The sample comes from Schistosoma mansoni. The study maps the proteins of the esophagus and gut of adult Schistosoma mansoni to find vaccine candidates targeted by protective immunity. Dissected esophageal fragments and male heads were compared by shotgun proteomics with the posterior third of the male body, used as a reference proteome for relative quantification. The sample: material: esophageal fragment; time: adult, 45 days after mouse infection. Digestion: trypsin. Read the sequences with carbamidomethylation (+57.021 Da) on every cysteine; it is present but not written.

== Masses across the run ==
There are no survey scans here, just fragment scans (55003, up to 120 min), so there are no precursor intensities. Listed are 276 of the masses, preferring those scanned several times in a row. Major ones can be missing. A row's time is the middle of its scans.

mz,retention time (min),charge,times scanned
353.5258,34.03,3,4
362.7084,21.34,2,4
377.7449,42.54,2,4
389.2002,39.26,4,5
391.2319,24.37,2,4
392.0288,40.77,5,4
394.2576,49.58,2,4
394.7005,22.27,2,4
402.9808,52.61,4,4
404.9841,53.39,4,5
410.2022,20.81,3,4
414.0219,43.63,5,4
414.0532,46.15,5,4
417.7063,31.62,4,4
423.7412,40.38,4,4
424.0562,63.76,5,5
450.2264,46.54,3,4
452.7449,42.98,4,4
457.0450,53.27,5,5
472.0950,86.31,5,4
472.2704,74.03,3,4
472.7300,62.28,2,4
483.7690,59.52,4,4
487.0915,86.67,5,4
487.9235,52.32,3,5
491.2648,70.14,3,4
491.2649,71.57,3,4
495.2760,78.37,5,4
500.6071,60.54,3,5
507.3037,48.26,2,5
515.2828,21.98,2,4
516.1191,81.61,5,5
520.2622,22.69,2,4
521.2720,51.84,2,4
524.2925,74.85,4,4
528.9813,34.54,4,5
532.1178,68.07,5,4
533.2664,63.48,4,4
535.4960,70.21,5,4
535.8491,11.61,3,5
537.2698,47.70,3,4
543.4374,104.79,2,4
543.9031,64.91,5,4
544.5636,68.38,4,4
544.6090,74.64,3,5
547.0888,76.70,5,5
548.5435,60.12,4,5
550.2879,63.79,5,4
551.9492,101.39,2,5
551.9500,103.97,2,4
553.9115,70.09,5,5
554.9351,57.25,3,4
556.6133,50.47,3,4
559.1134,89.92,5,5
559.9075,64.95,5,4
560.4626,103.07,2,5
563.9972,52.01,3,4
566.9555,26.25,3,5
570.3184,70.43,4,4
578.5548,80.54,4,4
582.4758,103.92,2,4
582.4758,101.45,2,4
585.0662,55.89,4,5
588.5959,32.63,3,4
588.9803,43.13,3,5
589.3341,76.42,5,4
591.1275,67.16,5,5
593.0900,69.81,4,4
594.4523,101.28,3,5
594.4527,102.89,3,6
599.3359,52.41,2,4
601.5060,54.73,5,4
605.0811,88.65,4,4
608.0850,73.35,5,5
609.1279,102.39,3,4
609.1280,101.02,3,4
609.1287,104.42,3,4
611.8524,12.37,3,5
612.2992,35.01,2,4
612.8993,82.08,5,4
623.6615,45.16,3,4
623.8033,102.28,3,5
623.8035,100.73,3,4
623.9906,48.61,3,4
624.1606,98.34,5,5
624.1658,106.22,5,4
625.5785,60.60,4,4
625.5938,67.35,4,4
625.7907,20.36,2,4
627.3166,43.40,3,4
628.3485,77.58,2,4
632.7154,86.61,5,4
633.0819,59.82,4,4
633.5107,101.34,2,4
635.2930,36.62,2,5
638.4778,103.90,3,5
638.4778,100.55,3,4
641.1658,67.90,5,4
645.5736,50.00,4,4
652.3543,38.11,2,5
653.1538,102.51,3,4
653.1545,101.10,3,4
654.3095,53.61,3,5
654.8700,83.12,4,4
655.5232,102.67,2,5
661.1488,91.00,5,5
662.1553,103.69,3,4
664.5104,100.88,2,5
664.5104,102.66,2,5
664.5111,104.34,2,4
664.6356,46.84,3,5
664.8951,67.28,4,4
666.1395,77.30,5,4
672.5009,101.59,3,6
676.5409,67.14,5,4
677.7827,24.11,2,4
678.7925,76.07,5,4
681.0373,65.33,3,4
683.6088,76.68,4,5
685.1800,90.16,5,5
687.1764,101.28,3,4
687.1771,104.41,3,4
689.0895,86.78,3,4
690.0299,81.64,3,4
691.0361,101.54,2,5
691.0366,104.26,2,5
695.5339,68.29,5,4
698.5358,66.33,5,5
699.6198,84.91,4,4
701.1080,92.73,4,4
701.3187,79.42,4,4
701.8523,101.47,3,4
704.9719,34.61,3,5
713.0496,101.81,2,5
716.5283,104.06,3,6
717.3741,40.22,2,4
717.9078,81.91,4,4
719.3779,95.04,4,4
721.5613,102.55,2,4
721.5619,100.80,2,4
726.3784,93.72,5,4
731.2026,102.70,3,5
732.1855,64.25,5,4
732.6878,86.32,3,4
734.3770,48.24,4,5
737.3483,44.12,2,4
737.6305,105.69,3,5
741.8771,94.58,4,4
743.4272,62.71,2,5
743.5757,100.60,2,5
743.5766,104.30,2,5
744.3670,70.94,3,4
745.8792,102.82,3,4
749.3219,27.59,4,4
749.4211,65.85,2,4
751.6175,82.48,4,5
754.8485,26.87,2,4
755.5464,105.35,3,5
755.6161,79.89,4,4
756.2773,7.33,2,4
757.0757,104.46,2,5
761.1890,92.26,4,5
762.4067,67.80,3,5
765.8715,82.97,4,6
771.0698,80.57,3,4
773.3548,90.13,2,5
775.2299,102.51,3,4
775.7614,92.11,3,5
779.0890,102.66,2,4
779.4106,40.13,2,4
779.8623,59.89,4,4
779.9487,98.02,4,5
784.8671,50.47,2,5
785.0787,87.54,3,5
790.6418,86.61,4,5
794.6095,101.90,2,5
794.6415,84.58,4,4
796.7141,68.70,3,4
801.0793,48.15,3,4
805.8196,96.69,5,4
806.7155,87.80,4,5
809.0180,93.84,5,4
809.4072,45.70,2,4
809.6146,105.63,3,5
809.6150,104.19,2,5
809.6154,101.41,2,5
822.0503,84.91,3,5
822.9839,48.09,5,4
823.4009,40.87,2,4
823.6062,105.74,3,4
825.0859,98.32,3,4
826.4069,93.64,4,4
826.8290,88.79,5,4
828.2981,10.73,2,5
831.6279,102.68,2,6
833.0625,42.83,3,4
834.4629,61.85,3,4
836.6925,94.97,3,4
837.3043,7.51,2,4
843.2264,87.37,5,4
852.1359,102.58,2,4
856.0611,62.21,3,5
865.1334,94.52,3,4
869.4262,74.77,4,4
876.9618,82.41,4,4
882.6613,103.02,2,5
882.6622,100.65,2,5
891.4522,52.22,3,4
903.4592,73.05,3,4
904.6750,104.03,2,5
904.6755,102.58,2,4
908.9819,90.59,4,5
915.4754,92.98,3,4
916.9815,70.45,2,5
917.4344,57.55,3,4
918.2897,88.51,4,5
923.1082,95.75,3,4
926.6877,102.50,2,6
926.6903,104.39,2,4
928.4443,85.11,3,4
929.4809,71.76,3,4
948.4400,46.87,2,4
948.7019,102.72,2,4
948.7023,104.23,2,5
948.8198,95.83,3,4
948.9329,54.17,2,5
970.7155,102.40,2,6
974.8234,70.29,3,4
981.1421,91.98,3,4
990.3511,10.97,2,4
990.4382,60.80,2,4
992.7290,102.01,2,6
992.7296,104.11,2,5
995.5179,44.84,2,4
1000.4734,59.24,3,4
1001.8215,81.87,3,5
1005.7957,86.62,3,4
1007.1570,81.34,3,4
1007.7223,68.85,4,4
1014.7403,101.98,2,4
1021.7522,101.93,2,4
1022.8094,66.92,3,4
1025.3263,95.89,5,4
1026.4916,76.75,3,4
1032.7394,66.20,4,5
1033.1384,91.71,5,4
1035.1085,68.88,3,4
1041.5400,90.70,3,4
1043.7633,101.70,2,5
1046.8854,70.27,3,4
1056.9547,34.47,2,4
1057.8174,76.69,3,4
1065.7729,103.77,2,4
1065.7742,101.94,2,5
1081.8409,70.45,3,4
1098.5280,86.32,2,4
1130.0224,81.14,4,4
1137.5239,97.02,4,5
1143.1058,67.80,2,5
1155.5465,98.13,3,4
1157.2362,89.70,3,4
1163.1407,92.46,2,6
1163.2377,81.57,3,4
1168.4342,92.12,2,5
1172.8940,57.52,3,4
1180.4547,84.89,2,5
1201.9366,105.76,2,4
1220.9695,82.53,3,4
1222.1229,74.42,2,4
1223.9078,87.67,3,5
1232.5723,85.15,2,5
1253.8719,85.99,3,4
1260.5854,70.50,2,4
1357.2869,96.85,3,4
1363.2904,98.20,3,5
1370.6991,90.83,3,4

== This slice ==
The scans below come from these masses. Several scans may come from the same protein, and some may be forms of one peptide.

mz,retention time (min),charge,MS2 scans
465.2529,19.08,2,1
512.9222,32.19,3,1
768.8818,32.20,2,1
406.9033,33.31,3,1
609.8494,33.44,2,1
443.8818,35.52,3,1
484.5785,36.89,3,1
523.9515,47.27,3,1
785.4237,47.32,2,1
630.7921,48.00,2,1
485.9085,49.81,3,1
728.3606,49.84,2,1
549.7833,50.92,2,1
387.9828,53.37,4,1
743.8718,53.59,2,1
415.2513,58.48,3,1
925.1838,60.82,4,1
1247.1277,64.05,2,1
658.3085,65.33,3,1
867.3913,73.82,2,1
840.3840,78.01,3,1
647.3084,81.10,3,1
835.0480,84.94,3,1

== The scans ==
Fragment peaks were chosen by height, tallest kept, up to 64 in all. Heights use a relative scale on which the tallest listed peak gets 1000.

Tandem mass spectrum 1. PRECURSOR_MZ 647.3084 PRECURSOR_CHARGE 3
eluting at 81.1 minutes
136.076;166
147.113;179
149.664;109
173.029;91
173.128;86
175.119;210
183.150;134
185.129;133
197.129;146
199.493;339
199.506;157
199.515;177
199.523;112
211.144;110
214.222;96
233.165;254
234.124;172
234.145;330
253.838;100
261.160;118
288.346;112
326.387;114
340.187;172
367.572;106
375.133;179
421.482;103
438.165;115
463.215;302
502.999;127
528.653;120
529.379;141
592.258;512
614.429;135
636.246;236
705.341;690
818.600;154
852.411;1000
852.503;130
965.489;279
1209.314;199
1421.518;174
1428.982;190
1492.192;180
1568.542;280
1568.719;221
Likeliest peptide: NFMQDPLEIFIENDSK
Assignment confidence: almost certain
Alternative assignments: n/a
Source protein: RNA helicase (G4V6L7)
Identified fragments: [(852.411, "y7"), (705.341, "y6"), (592.258, "y5"), (234.145, "y2"), (463.215, "y4"), (965.489, "y8"), (233.165, "internal-IF-28"), (636.246, "b5"), (147.113, "y1"), (375.133, "internal-MQD"), (234.124, "a2"), (340.187, "internal-PLE"), (183.150, "internal-PL-28"), (261.160, "internal-IF"), (211.144, "internal-PL")]

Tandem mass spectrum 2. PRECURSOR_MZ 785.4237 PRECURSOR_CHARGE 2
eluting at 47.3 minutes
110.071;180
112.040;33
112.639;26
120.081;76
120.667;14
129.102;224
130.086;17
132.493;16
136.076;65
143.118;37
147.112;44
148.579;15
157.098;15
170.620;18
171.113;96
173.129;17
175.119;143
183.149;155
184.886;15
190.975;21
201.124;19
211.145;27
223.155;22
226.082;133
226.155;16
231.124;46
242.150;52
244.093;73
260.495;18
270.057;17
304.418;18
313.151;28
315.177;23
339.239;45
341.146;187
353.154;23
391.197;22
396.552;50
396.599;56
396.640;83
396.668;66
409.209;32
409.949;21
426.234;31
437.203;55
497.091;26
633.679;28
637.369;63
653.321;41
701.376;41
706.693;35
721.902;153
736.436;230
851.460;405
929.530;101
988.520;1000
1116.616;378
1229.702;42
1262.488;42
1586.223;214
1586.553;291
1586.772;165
Likeliest peptide: [Acetyl]-SNPIKHDVTFLTR
Assignment confidence: almost certain
Alternative assignments: n/a
Source protein: Mitochondrial intermembrane space import and assembly protein 40 (G4VA94)
Identified fragments: [(988.520, "y8"), (851.460, "y7"), (1116.616, "y9"), (736.436, "y6"), (341.146, "b3"), (110.071, "H immonium"), (183.149, "internal-PI-28"), (175.119, "y1"), (226.082, "b2-18"), (120.081, "F immonium"), (244.093, "b2"), (637.369, "y5"), (437.203, "b4-17"), (339.239, "internal-PIK"), (1229.702, "y10"), (701.376, "b6-18"), (426.234, "y7^2"), (313.151, "a3"), (211.145, "internal-PI"), (201.124, "internal-VT"), (173.129, "internal-VT-28")]

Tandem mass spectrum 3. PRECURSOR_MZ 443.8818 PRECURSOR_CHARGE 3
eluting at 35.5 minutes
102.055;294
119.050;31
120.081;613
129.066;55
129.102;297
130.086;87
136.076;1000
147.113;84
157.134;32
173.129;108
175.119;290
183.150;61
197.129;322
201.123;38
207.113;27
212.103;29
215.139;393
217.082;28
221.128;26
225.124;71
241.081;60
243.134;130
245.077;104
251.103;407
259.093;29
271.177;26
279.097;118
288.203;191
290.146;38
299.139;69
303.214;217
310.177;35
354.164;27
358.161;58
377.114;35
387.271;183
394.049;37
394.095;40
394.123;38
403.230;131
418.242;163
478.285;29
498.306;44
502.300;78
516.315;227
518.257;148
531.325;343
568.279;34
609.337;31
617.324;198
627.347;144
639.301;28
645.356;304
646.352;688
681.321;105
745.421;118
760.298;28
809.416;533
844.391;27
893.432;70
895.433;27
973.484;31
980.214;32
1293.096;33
Likeliest peptide: LEDYYDIDRK
Assignment confidence: almost certain
Alternative assignments: n/a
Source protein: Mitochondrial intermembrane space import and assembly protein 40 (G4VA94)
Identified fragments: [(136.076, "Y immonium"), (646.352, "y5"), (809.416, "y6"), (251.103, "internal-DY-28"), (215.139, "a2"), (531.325, "y4"), (129.102, "y1-18"), (102.055, "E immonium"), (303.214, "y2"), (418.242, "y3"), (243.134, "b2"), (279.097, "internal-DY"), (245.077, "internal-ED"), (130.086, "y1-17"), (147.113, "y1"), (225.124, "b2-18"), (358.161, "b3"), (217.082, "internal-ED-28")]
Likely interfering peptide: CTDPIKDVVER/3 at m/z 444.56, with y1 175.119, b3 377.114, y3 403.230, y4 502.300, y5 617.324, y6 745.421

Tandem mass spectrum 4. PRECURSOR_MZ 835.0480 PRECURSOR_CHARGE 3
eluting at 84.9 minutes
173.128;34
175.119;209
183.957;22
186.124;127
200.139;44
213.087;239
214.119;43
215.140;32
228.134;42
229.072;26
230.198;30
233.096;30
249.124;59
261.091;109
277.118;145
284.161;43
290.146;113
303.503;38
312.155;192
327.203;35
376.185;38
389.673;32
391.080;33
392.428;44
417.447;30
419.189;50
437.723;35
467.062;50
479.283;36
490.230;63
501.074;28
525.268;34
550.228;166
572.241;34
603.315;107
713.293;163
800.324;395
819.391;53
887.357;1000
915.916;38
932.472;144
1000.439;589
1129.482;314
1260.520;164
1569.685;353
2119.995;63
Likeliest peptide: FEVNISELPDVMEISSYMEDR
Assignment confidence: almost certain
Alternative assignments: n/a
Source protein: RNA helicase (G4V6L7)
Identified fragments: [(887.357, "y7"), (1000.439, "y8"), (800.324, "y6"), (1129.482, "y9"), (213.087, "internal-PD"), (175.119, "y1"), (312.155, "internal-PDV"), (550.228, "y4"), (1260.520, "y10"), (713.293, "y5"), (277.118, "b2"), (932.472, "b8"), (186.124, "internal-VN-28"), (290.146, "y2"), (261.091, "internal-ME"), (603.315, "b5"), (490.230, "b4"), (249.124, "a2"), (819.391, "b7"), (419.189, "y3"), (200.139, "internal-NI-28"), (214.119, "internal-VN"), (228.134, "internal-NI"), (376.185, "b3"), (327.203, "internal-VNI"), (572.241, "internal-PDVME"), (233.096, "internal-ME-28")]

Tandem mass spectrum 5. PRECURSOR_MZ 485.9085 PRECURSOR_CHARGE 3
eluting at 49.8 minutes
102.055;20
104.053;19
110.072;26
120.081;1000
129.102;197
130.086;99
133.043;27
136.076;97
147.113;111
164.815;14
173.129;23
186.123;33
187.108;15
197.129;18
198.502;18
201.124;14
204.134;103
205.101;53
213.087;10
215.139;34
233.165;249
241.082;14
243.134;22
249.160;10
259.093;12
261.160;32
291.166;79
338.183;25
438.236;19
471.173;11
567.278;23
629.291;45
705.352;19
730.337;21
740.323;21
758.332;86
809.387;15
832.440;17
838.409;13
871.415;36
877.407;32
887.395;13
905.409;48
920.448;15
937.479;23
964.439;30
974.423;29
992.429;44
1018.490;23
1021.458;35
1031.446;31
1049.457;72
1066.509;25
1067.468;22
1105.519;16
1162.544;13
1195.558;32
Likeliest peptide: FLEEVRDEFSGK
Assignment confidence: almost certain
Alternative assignments: n/a
Source protein: 26S proteasome non-ATPase regulatory subunit 13 (C4QP66)
Identified fragments: [(120.081, "F immonium"), (233.165, "a2"), (129.102, "y1-18"), (147.113, "y1"), (204.134, "y2"), (130.086, "y1-17"), (291.166, "y3"), (215.139, "internal-LE-28"), (186.123, "y2-18"), (261.160, "b2"), (1195.558, "y10"), (1066.509, "y9"), (567.278, "y5"), (937.479, "y8"), (1018.490, "b8"), (243.134, "internal-LE"), (102.055, "E immonium"), (438.236, "y4"), (920.448, "y8-17"), (187.108, "y2-17"), (241.082, "internal-EE-18"), (838.409, "y7"), (259.093, "internal-EE")]

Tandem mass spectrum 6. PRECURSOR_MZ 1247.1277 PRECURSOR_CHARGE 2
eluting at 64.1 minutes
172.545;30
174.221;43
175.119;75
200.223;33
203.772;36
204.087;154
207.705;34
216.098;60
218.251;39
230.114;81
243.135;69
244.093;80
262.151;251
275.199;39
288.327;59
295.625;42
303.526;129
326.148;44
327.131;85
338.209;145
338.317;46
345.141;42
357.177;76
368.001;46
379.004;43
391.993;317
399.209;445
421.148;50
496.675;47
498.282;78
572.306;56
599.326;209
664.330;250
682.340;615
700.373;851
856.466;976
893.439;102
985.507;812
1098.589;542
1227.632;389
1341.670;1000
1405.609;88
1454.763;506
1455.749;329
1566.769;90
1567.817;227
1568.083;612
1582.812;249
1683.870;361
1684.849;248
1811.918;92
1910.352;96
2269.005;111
Likeliest peptide: [Gln->pyro-Glu]-QIIENTQTQLNEIEGVTTVHSR
Assignment confidence: almost certain
Alternative assignments: n/a
Source protein: 26S proteasome non-ATPase regulatory subunit 13 (C4QP66)
Identified fragments: [(1341.670, "y12"), (856.466, "y8"), (700.373, "y6"), (985.507, "y9"), (682.340, "b6"), (1098.589, "y10"), (1454.763, "y13"), (399.209, "y3"), (1227.632, "y11"), (1683.870, "y15"), (262.151, "y2"), (664.330, "b6-18"), (1582.812, "y14"), (599.326, "y5"), (338.209, "b3"), (893.439, "b8-18"), (1811.918, "y16"), (327.131, "internal-ENT-18"), (230.114, "internal-TQ"), (244.093, "internal-EN"), (498.282, "y4"), (357.177, "internal-IEN"), (175.119, "y1"), (243.135, "internal-IE"), (216.098, "internal-NT"), (345.141, "internal-ENT")]

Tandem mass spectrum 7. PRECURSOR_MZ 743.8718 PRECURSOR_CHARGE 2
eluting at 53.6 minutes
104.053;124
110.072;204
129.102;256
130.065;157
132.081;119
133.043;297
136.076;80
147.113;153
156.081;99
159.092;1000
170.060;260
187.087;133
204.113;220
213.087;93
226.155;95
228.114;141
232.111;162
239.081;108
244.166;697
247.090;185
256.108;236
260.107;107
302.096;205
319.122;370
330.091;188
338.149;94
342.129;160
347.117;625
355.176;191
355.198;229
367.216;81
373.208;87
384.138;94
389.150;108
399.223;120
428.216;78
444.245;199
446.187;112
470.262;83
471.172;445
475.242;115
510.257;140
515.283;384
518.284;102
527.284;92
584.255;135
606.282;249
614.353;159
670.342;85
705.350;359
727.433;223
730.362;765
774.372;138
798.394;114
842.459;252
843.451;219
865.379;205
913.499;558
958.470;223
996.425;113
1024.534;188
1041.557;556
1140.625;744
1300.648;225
Likeliest peptide: WCVQADLVAAEPK
Assignment confidence: almost certain
Alternative assignments: n/a
Source protein: 26S proteasome non-ATPase regulatory subunit 13 (C4QP66)
Identified fragments: [(159.092, "W immonium"), (1140.625, "y11"), (244.166, "y2"), (347.117, "b2"), (913.499, "y9"), (1041.557, "y10"), (515.283, "y5"), (319.122, "a2"), (133.043, "C(cam) immonium"), (129.102, "y1-18"), (842.459, "y8"), (355.198, "y3-18"), (1300.648, "y12"), (727.433, "y7"), (444.245, "y4"), (1024.534, "y10-17"), (232.111, "internal-CV-28"), (614.353, "y6"), (147.113, "y1"), (399.223, "internal-ADLV"), (446.187, "b3"), (260.107, "internal-CV"), (226.155, "y2-18"), (373.208, "y3"), (428.216, "internal-QADL")]
Likely interfering peptide: SIHHMVCMCLDIPDEEIK/3 at m/z 743.01, with b4 475.242, y4 518.284, b5 606.282, b6 705.350, y6 730.362, y7 843.451, b7 865.379, y8 958.470, b8 996.425

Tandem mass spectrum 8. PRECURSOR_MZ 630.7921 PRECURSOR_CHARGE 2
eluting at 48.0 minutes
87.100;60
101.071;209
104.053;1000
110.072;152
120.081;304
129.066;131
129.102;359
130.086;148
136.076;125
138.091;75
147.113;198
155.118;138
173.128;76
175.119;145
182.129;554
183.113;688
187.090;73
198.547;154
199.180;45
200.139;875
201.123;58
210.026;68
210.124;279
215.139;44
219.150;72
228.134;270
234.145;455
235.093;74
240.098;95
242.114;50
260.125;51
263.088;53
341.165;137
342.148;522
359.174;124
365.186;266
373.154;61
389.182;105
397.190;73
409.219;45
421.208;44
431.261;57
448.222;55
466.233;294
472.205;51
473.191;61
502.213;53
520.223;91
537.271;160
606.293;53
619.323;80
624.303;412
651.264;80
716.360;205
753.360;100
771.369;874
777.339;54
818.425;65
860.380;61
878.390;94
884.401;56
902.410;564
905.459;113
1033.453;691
Likeliest peptide: QVMMFSATMSK
Assignment confidence: almost certain
Alternative assignments: n/a
Source protein: RNA helicase (G4V6L7)
Identified fragments: [(104.053, "M immonium"), (200.139, "a2"), (771.369, "y7"), (1033.453, "y9"), (902.410, "y8"), (342.148, "b3-17"), (234.145, "y2"), (624.303, "y6"), (129.102, "y1-18"), (120.081, "F immonium"), (466.233, "y4"), (210.124, "b2-18"), (228.134, "b2"), (365.186, "y3"), (101.071, "a1"), (147.113, "y1"), (537.271, "y5"), (130.086, "y1-17"), (341.165, "b3-18"), (359.174, "b3"), (753.360, "y7-18"), (878.390, "b8-18"), (235.093, "internal-MM-28"), (473.191, "b4-17"), (884.401, "y8-18"), (448.222, "y4-18"), (777.339, "b7-18"), (606.293, "y6-18"), (263.088, "internal-MM"), (472.205, "b4-18"), (260.125, "internal-SAT"), (242.114, "internal-SAT-18")]

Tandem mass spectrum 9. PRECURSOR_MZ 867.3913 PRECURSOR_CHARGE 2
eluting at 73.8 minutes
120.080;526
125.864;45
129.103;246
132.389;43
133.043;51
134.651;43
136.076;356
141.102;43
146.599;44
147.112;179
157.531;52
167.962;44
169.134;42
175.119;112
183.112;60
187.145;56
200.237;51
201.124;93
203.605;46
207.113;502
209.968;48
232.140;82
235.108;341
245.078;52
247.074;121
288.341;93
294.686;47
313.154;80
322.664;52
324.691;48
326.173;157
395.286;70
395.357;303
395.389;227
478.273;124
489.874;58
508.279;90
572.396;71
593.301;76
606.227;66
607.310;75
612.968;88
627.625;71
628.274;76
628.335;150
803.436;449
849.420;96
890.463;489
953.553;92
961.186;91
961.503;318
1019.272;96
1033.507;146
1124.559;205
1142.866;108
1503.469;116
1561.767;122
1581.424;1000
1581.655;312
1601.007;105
Likeliest peptide: SFMDEYASPLDSLMK
Assignment confidence: almost certain
Alternative assignments: n/a
Source protein: Mitochondrial intermembrane space import and assembly protein 40 (G4VA94)
Identified fragments: [(120.080, "F immonium"), (207.113, "a2"), (890.463, "y8"), (803.436, "y7"), (136.076, "Y immonium"), (235.108, "b2"), (961.503, "y9"), (129.103, "y1-18"), (1124.559, "y10"), (147.112, "y1"), (326.173, "internal-PLD"), (478.273, "y4"), (593.301, "y5")]

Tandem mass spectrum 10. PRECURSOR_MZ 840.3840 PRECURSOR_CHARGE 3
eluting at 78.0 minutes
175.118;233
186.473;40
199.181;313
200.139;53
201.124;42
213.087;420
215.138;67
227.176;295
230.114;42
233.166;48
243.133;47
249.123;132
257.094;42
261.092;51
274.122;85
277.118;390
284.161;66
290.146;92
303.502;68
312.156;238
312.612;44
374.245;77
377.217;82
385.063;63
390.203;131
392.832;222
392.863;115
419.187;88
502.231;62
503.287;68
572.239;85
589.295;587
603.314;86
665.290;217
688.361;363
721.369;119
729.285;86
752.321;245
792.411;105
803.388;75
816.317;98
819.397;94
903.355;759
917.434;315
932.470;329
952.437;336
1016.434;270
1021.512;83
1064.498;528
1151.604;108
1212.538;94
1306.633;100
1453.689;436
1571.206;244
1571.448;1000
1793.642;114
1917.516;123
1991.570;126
Relative to scan 4, this peptide measures about 16.01 Da heavier. The peaks in common include scan 4's b2, b5, b8, y1, y2 and y3. Shifted by that mass: scan 4's y5 to 729.285, y6 to 816.317, y7 to 903.355, y8 to 1016.434.
Likeliest peptide: FEVNISELPDVMEISSYM[Oxidation]EDR
Assignment confidence: almost certain
Alternative assignments: n/a
Source protein: RNA helicase (G4V6L7)
Identified fragments: [(903.355, "y7"), (277.118, "b2"), (952.437, "y8-64"), (932.470, "b8"), (1016.434, "y8"), (752.321, "y6-64"), (312.156, "internal-PDV"), (175.118, "y1"), (665.290, "y5-64"), (249.123, "a2"), (816.317, "y6"), (290.146, "y2"), (419.187, "y3"), (603.314, "b5"), (729.285, "y5"), (572.239, "internal-PDVME")]
Likely interfering peptide: IIFELFNDVPDTTR/2 at m/z 840.43, with b2 227.176, b3 374.245, y3 377.217, b4 503.287, y5 589.295, y6 688.361, y7 803.388, y8 917.434, y9 1064.498, y11 1306.633, y12 1453.689

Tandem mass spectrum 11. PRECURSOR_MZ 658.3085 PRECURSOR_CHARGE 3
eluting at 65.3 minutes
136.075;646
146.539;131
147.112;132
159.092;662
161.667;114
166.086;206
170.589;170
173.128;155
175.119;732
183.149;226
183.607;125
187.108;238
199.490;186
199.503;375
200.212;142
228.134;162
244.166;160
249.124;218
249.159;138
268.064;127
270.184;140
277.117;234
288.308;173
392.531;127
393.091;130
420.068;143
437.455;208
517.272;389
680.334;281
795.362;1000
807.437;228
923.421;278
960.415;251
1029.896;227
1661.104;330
Likeliest peptide: FEWSVASATAQDYLNDR
Assignment confidence: highly likely
Alternative assignments: n/a
Source protein: 26S proteasome non-ATPase regulatory subunit 13 (C4QP66)
Identified fragments: [(795.362, "y6"), (175.119, "y1"), (159.092, "W immonium"), (136.075, "Y immonium"), (517.272, "y4"), (680.334, "y5"), (923.421, "y7"), (187.108, "internal-SV"), (277.117, "b2"), (249.124, "a2"), (228.134, "internal-LN")]

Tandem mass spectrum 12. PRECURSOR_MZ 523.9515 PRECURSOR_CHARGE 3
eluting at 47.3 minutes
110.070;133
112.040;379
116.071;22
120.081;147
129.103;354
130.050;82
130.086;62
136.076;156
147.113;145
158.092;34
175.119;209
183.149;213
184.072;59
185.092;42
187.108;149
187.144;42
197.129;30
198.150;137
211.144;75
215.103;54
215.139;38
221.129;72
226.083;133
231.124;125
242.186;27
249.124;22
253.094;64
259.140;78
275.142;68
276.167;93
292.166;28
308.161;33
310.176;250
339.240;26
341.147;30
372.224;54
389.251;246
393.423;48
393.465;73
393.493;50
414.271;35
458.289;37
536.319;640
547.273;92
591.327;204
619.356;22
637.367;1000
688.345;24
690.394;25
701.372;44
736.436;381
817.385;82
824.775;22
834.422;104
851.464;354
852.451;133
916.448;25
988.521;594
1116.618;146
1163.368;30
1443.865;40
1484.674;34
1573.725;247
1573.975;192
The same neutral mass as scan 2, in a different charge state and at about the same time. The peaks in common include that scan's b3, y1, y5, y6, y7, y8 and y9.
Likeliest peptide: [Acetyl]-SNPIKHDVTFLTR
Assignment confidence: almost certain
Alternative assignments: n/a
Source protein: Mitochondrial intermembrane space import and assembly protein 40 (G4VA94)
Identified fragments: [(637.367, "y5"), (536.319, "y4"), (988.521, "y8"), (736.436, "y6"), (851.464, "y7"), (389.251, "y3"), (183.149, "internal-PI-28"), (175.119, "y1"), (591.327, "internal-PIKHD"), (187.108, "internal-DV-28"), (120.081, "F immonium"), (1116.618, "y9"), (110.070, "H immonium"), (226.083, "b2-18"), (276.167, "y2"), (130.050, "b1"), (817.385, "b7-17"), (259.140, "y2-17"), (211.144, "internal-PI"), (221.129, "internal-TF-28"), (253.094, "internal-HD"), (215.103, "internal-DV"), (372.224, "y3-17"), (701.372, "b6-18"), (187.144, "internal-LT-28"), (215.139, "internal-LT"), (158.092, "y1-17"), (341.147, "b3"), (197.129, "internal-LT-18"), (242.186, "internal-IK"), (339.240, "internal-PIK"), (916.448, "b8-17"), (690.394, "internal-PIKHDV"), (619.356, "y5-18"), (249.124, "internal-TF")]

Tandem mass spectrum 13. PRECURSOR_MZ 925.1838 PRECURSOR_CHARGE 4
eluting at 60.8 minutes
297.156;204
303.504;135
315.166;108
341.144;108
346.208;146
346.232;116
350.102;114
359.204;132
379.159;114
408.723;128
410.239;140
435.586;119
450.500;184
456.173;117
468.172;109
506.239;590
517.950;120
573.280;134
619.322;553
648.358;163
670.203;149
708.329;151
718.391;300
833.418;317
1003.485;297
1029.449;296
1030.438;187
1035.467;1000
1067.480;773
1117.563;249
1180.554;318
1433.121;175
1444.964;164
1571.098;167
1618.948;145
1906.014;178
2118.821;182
Likeliest peptide: AIVDCGFEHPSEVQHECIPQAILSM[Oxidation]DVLCQAK
Assignment confidence: highly likely
Alternative assignments: n/a
Source protein: RNA helicase (G4V6L7)
Identified fragments: [(1067.480, "y9"), (506.239, "y4"), (619.322, "y5"), (833.418, "y7"), (718.391, "y6"), (1003.485, "y9-64"), (1029.449, "b9"), (297.156, "internal-PQA"), (346.208, "y3"), (410.239, "internal-IPQA"), (350.102, "internal-SM[Oxidation]D")]

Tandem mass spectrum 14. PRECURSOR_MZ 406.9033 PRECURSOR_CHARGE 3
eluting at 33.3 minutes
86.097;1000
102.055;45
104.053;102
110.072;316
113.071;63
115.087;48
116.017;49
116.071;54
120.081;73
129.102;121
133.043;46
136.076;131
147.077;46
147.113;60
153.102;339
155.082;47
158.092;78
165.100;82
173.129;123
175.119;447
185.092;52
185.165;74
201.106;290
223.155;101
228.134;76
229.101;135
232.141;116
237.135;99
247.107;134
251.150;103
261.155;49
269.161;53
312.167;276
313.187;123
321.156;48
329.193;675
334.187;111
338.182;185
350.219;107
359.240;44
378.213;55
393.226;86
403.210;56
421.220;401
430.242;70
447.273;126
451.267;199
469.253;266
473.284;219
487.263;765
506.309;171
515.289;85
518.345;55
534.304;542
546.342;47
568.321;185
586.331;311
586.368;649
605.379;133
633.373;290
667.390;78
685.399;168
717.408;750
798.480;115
Likeliest peptide: SPVHIVVGTPGR
Assignment confidence: almost certain
Alternative assignments: n/a
Source protein: RNA helicase (G4V6L7)
Identified fragments: [(86.097, "L/I immonium"), (487.263, "y5"), (329.193, "y3"), (534.304, "b5"), (175.119, "y1"), (421.220, "b4"), (110.072, "H immonium"), (586.331, "y6"), (633.373, "b6"), (312.167, "y3-17"), (469.253, "y5-18"), (568.321, "y6-18"), (506.309, "a5"), (685.399, "y7"), (605.379, "a6"), (447.273, "internal-PVHI"), (232.141, "y2"), (798.480, "y8"), (334.187, "internal-PVH"), (350.219, "internal-VHI"), (251.150, "internal-HI"), (223.155, "internal-HI-28"), (237.135, "internal-VH"), (393.226, "a4"), (165.100, "y3^2"), (667.390, "y7-18"), (158.092, "y1-17"), (430.242, "y4"), (403.210, "b4-18"), (185.092, "b2"), (155.082, "internal-PG"), (546.342, "internal-PVHIV")]

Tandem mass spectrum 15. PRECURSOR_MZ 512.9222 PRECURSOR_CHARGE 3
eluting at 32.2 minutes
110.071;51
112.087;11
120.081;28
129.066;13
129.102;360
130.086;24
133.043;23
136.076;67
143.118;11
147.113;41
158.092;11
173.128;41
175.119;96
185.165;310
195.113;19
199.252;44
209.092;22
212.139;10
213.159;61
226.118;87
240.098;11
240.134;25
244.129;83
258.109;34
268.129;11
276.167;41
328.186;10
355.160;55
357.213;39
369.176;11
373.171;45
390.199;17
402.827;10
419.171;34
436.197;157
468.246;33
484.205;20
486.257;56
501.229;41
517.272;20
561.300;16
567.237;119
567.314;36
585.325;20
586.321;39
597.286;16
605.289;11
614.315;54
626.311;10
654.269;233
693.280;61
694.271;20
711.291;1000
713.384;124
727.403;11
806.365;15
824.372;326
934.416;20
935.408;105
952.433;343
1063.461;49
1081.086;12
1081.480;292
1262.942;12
Likeliest peptide: VLDKEQIGSMCTR
Assignment confidence: almost certain
Alternative assignments: n/a
Source protein: 26S proteasome non-ATPase regulatory subunit 13 (C4QP66)
Identified fragments: [(711.291, "y6"), (952.433, "y8"), (824.372, "y7"), (185.165, "a2"), (1081.480, "y9"), (654.269, "y5"), (436.197, "y3"), (713.384, "b6"), (567.237, "y4"), (935.408, "y8-17"), (175.119, "y1"), (244.129, "internal-DK"), (693.280, "y6-18"), (213.159, "b2"), (486.257, "internal-LDKE"), (355.160, "internal-DKE-18"), (1063.461, "y9-18"), (373.171, "internal-DKE"), (501.229, "internal-DKEQ"), (276.167, "y2"), (357.213, "internal-LDK"), (567.314, "b5-18"), (258.109, "internal-EQ"), (419.171, "y3-17"), (133.043, "C(cam) immonium"), (585.325, "b5"), (694.271, "y6-17"), (934.416, "y8-18"), (806.365, "y7-18"), (112.087, "R-17 immonium"), (158.092, "y1-17"), (240.098, "internal-EQ-18"), (605.289, "y10^2"), (328.186, "b3")]

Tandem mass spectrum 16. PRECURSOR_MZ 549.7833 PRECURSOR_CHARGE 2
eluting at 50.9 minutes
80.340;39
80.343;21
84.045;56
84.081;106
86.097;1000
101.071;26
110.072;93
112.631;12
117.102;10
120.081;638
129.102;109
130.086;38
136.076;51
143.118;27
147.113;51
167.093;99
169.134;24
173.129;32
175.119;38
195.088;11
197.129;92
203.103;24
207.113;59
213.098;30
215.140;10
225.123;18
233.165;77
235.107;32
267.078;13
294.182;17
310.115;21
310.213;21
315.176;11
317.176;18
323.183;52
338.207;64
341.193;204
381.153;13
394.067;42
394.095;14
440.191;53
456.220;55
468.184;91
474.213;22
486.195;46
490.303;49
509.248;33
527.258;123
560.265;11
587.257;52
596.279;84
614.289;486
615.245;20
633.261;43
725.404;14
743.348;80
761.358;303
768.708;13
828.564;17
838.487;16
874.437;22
Likeliest peptide: no confident match

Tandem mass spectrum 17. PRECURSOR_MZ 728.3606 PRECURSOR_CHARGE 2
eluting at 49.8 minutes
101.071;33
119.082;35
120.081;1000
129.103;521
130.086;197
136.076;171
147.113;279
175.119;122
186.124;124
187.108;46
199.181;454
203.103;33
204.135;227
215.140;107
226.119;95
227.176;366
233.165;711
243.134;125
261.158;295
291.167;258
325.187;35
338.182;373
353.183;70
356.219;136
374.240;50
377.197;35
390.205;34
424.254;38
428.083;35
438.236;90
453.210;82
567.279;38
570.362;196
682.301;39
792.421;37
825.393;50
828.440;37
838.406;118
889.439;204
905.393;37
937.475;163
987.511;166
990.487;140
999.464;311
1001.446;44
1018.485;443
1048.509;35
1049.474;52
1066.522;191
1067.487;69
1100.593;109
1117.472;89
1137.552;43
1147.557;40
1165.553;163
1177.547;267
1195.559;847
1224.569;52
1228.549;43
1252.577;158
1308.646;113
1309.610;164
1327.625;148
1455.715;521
Same neutral mass as scan 5, in a different charge state and at about the same time. The peaks in common include that scan's y2, y3, y4, y5, y7, y8, y9 and y10.
Likeliest peptide: FLEEVRDEFSGK
Assignment confidence: almost certain
Alternative assignments: n/a
Source protein: 26S proteasome non-ATPase regulatory subunit 13 (C4QP66)
Identified fragments: [(120.081, "F immonium"), (1195.559, "y10"), (233.165, "a2"), (129.103, "y1-18"), (1455.715, "prec"), (1018.485, "b8"), (261.158, "b2"), (147.113, "y1"), (1177.547, "y10-18"), (291.167, "y3"), (204.135, "y2"), (889.439, "b7"), (130.086, "y1-17"), (1066.522, "y9"), (1309.610, "b11"), (937.475, "y8"), (1165.553, "b9"), (1252.577, "b10"), (990.487, "a8"), (243.134, "internal-LE"), (186.124, "y2-18"), (838.406, "y7"), (1308.646, "y11"), (215.140, "internal-LE-28"), (438.236, "y4"), (187.108, "y2-17"), (1137.552, "a9"), (1147.557, "b9-18"), (682.301, "y6"), (567.279, "y5"), (1048.509, "y9-18"), (390.205, "b3")]

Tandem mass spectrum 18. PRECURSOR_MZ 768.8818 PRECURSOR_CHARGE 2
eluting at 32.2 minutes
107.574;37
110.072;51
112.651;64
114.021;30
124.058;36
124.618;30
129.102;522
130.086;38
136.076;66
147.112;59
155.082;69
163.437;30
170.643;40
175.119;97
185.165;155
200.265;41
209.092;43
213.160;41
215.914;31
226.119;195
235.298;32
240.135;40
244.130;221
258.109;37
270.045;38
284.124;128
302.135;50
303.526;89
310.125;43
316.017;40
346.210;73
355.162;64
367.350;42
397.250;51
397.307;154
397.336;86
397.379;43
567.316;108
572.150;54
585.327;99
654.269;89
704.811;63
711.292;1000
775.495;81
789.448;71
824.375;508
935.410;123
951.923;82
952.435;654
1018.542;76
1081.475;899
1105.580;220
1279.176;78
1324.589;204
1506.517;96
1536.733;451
Same neutral mass as scan 15, at another charge and at about the same time. Recurring here: scan 15's b2, b5, y1, y5, y6, y7, y8 and y9.
Likeliest peptide: VLDKEQIGSMCTR
Assignment confidence: almost certain
Alternative assignments: n/a
Source protein: 26S proteasome non-ATPase regulatory subunit 13 (C4QP66)
Identified fragments: [(711.292, "y6"), (1081.475, "y9"), (952.435, "y8"), (824.375, "y7"), (244.130, "internal-DK"), (1324.589, "y11"), (185.165, "a2"), (935.410, "y8-17"), (567.316, "b5-18"), (585.327, "b5"), (175.119, "y1"), (654.269, "y5"), (213.160, "b2"), (258.109, "internal-EQ")]
Likely interfering peptide: ATEMSTQTASLAAQK/2 at m/z 769.38, with y1 147.112, b3 302.135, y3 346.210, y8 789.448, y11 1105.580

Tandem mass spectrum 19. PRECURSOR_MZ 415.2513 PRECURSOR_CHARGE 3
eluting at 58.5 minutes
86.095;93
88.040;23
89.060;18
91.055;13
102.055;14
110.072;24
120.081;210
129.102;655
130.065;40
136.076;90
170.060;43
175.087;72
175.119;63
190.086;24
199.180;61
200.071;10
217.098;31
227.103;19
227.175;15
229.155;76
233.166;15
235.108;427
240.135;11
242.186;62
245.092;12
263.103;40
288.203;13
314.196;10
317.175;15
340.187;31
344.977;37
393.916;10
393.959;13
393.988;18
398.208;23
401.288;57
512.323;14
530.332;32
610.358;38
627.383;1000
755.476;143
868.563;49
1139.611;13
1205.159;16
Likeliest peptide: DFILKPELLR
Assignment confidence: almost certain
Alternative assignments: n/a
Source protein: RNA helicase (G4V6L7)
Identified fragments: [(627.383, "y5"), (235.108, "a2"), (120.081, "F immonium"), (755.476, "y6"), (86.095, "L/I immonium"), (175.119, "y1"), (242.186, "internal-LK"), (199.180, "internal-IL-28"), (401.288, "y3"), (868.563, "y7"), (263.103, "b2"), (610.358, "y5-17"), (530.332, "y4"), (340.187, "internal-PEL"), (88.040, "a1"), (227.103, "internal-PE"), (227.175, "internal-IL"), (102.055, "E immonium"), (512.323, "y4-18"), (288.203, "y2"), (245.092, "b2-18"), (314.196, "y5^2")]

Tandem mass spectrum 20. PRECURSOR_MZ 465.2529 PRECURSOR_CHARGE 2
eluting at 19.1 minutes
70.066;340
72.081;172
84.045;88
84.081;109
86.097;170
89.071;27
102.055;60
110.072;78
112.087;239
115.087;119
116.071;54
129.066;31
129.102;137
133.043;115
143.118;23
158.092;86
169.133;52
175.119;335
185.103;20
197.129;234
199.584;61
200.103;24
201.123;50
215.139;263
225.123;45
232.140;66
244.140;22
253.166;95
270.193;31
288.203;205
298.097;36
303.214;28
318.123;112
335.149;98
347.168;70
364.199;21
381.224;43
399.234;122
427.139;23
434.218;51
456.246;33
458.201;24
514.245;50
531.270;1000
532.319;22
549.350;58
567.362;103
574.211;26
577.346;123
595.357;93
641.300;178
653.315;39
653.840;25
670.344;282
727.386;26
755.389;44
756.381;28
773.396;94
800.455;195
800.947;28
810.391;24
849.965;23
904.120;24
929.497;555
Likeliest peptide: EIRPVCR
Assignment confidence: almost certain
Alternative assignments: n/a
Source protein: RNA helicase (G4V6L7)
Identified fragments: [(531.270, "y4"), (929.497, "prec"), (70.066, "P immonium"), (175.119, "y1"), (670.344, "y5-17"), (215.139, "a2"), (112.087, "R-17 immonium"), (197.129, "internal-PV"), (800.455, "y6"), (72.081, "V immonium"), (86.097, "L/I immonium"), (577.346, "b5-18"), (399.234, "b3"), (133.043, "C(cam) immonium"), (318.123, "y2-17"), (567.362, "a5"), (335.149, "y2"), (595.357, "b5"), (84.045, "E-18 immonium"), (158.092, "y1-17"), (102.055, "a1"), (169.133, "internal-PV-28"), (434.218, "y3"), (514.245, "y4-17"), (225.123, "b2-18"), (755.389, "b6"), (381.224, "b3-18"), (456.246, "prec-18^2"), (270.193, "internal-IR")]

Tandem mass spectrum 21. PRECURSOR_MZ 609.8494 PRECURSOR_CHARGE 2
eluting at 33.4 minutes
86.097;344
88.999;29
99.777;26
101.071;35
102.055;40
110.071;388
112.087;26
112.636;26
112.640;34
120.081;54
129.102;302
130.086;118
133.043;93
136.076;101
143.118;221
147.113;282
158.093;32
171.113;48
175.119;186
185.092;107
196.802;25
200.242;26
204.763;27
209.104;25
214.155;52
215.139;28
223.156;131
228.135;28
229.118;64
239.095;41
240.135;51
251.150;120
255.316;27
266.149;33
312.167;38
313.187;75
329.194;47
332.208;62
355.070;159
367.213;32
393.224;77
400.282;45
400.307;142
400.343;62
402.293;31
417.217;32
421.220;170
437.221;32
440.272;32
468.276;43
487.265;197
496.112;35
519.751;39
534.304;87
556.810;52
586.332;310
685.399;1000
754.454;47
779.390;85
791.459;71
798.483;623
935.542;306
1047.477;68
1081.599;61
Same neutral mass as scan 14, in a different charge state and at about the same time. Recurring here: scan 14's b4, b5, y1, y3, y5, y6, y7 and y8.
Likeliest peptide: SPVHIVVGTPGR
Assignment confidence: almost certain
Alternative assignments: n/a
Source protein: RNA helicase (G4V6L7)
Identified fragments: [(685.399, "y7"), (798.483, "y8"), (110.071, "H immonium"), (86.097, "L/I immonium"), (586.332, "y6"), (935.542, "y9"), (487.265, "y5"), (175.119, "y1"), (421.220, "b4"), (223.156, "internal-HI-28"), (251.150, "internal-HI"), (185.092, "b2"), (534.304, "b5"), (393.224, "a4"), (329.194, "y3"), (468.276, "y9^2"), (312.167, "y3-17"), (266.149, "b3-18"), (158.093, "y1-17"), (112.087, "R-17 immonium")]

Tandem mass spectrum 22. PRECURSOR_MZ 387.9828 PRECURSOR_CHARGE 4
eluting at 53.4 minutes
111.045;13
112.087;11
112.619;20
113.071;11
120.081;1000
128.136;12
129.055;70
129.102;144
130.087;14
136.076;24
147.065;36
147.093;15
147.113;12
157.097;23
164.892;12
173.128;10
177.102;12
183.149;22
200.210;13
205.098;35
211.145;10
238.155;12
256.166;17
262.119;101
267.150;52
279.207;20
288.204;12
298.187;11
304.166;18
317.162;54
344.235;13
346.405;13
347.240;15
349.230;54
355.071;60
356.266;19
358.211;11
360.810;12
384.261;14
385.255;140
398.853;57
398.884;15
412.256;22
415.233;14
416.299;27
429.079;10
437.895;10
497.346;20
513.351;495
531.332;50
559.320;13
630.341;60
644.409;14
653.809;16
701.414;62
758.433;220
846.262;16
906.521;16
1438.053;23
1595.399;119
Likeliest peptide: IKVGVFFGGMPIRK
Assignment confidence: almost certain
Alternative assignments: n/a
Source protein: RNA helicase (G4V6L7)
Identified fragments: [(120.081, "F immonium"), (513.351, "y4"), (758.433, "y7"), (129.102, "y1-18"), (262.119, "internal-FGG"), (701.414, "y6"), (205.098, "internal-FG"), (416.299, "y3"), (157.097, "internal-VG"), (183.149, "internal-PI-28"), (497.346, "b5"), (304.166, "internal-GVF"), (256.166, "internal-VGV"), (644.409, "b6"), (130.087, "y1-17"), (384.261, "internal-KVGV"), (147.113, "y1"), (177.102, "internal-FG-28"), (112.087, "R-17 immonium"), (211.145, "internal-PI")]

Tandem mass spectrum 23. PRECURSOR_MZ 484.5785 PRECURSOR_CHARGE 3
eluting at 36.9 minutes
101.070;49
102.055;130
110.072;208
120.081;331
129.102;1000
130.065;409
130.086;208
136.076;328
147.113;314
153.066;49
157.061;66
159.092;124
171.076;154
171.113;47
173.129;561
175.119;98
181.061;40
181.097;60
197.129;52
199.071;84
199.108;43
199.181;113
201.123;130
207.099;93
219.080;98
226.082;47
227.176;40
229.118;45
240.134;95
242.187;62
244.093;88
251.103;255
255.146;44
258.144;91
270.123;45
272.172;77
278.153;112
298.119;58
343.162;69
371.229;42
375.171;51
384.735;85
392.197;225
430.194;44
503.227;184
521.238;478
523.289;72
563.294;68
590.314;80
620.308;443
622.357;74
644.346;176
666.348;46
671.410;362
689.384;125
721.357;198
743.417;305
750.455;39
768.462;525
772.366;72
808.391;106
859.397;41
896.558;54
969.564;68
Likeliest peptide: LKEWSSTVENMK
Assignment confidence: almost certain
Alternative assignments: n/a
Source protein: 26S proteasome non-ATPase regulatory subunit 13 (C4QP66)
Identified fragments: [(129.102, "y1-18"), (521.238, "y4"), (620.308, "y5"), (147.113, "y1"), (392.197, "y3"), (130.086, "y1-17"), (721.357, "y6"), (503.227, "y4-18"), (644.346, "b5"), (102.055, "E immonium"), (159.092, "W immonium"), (278.153, "y2"), (808.391, "y7"), (343.162, "internal-VEN"), (242.187, "b2"), (375.171, "y3-17"), (371.229, "b3")]

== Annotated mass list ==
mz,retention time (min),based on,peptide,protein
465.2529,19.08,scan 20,EIRPVCR,RNA helicase (G4V6L7)
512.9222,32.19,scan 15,VLDKEQIGSMCTR,26S proteasome non-ATPase regulatory subunit 13 (C4QP66)
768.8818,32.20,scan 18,VLDKEQIGSMCTR,26S proteasome non-ATPase regulatory subunit 13 (C4QP66)
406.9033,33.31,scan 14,SPVHIVVGTPGR,RNA helicase (G4V6L7)
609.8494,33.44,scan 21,SPVHIVVGTPGR,RNA helicase (G4V6L7)
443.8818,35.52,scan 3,LEDYYDIDRK,Mitochondrial intermembrane space import and assembly protein 40 (G4VA94)
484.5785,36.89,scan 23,LKEWSSTVENMK,26S proteasome non-ATPase regulatory subunit 13 (C4QP66)
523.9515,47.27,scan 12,[Acetyl]-SNPIKHDVTFLTR,Mitochondrial intermembrane space import and assembly protein 40 (G4VA94)
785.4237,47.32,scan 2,[Acetyl]-SNPIKHDVTFLTR,Mitochondrial intermembrane space import and assembly protein 40 (G4VA94)
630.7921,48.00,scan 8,QVMMFSATMSK,RNA helicase (G4V6L7)
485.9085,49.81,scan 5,FLEEVRDEFSGK,26S proteasome non-ATPase regulatory subunit 13 (C4QP66)
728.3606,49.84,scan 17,FLEEVRDEFSGK,26S proteasome non-ATPase regulatory subunit 13 (C4QP66)
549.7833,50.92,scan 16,not assigned,-
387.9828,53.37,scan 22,IKVGVFFGGMPIRK,RNA helicase (G4V6L7)
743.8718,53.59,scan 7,WCVQADLVAAEPK,26S proteasome non-ATPase regulatory subunit 13 (C4QP66)
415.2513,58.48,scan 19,DFILKPELLR,RNA helicase (G4V6L7)
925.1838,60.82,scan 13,AIVDCGFEHPSEVQHECIPQAILSM[Oxidation]DVLCQAK,RNA helicase (G4V6L7)
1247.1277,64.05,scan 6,[Gln->pyro-Glu]-QIIENTQTQLNEIEGVTTVHSR,26S proteasome non-ATPase regulatory subunit 13 (C4QP66)
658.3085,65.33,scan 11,FEWSVASATAQDYLNDR,26S proteasome non-ATPase regulatory subunit 13 (C4QP66)
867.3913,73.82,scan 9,SFMDEYASPLDSLMK,Mitochondrial intermembrane space import and assembly protein 40 (G4VA94)
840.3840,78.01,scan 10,FEVNISELPDVMEISSYM[Oxidation]EDR,RNA helicase (G4V6L7)
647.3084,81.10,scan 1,NFMQDPLEIFIENDSK,RNA helicase (G4V6L7)
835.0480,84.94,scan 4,FEVNISELPDVMEISSYMEDR,RNA helicase (G4V6L7)

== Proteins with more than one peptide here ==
- Scans 1, 4, 8, 10, 13, 14, 19, 20, 21 and 22: 8 peptides of RNA helicase (G4V6L7). These scans cover residues 47-88, 142-155, 163-174, 222-255 and 406-426 of its 426 residues.
- Scans 2, 3, 9 and 12: 3 peptides of Mitochondrial intermembrane space import and assembly protein 40 (G4VA94). These scans cover residues 2-14, 23-32 and 110-124 of its 127 residues.
- Scans 5, 6, 7, 11, 15, 17, 18 and 23: 6 peptides of 26S proteasome non-ATPase regulatory subunit 13 (C4QP66). These scans cover residues 3-19, 106-117, 145-166, 267-279 and 352-376 of its 388 residues.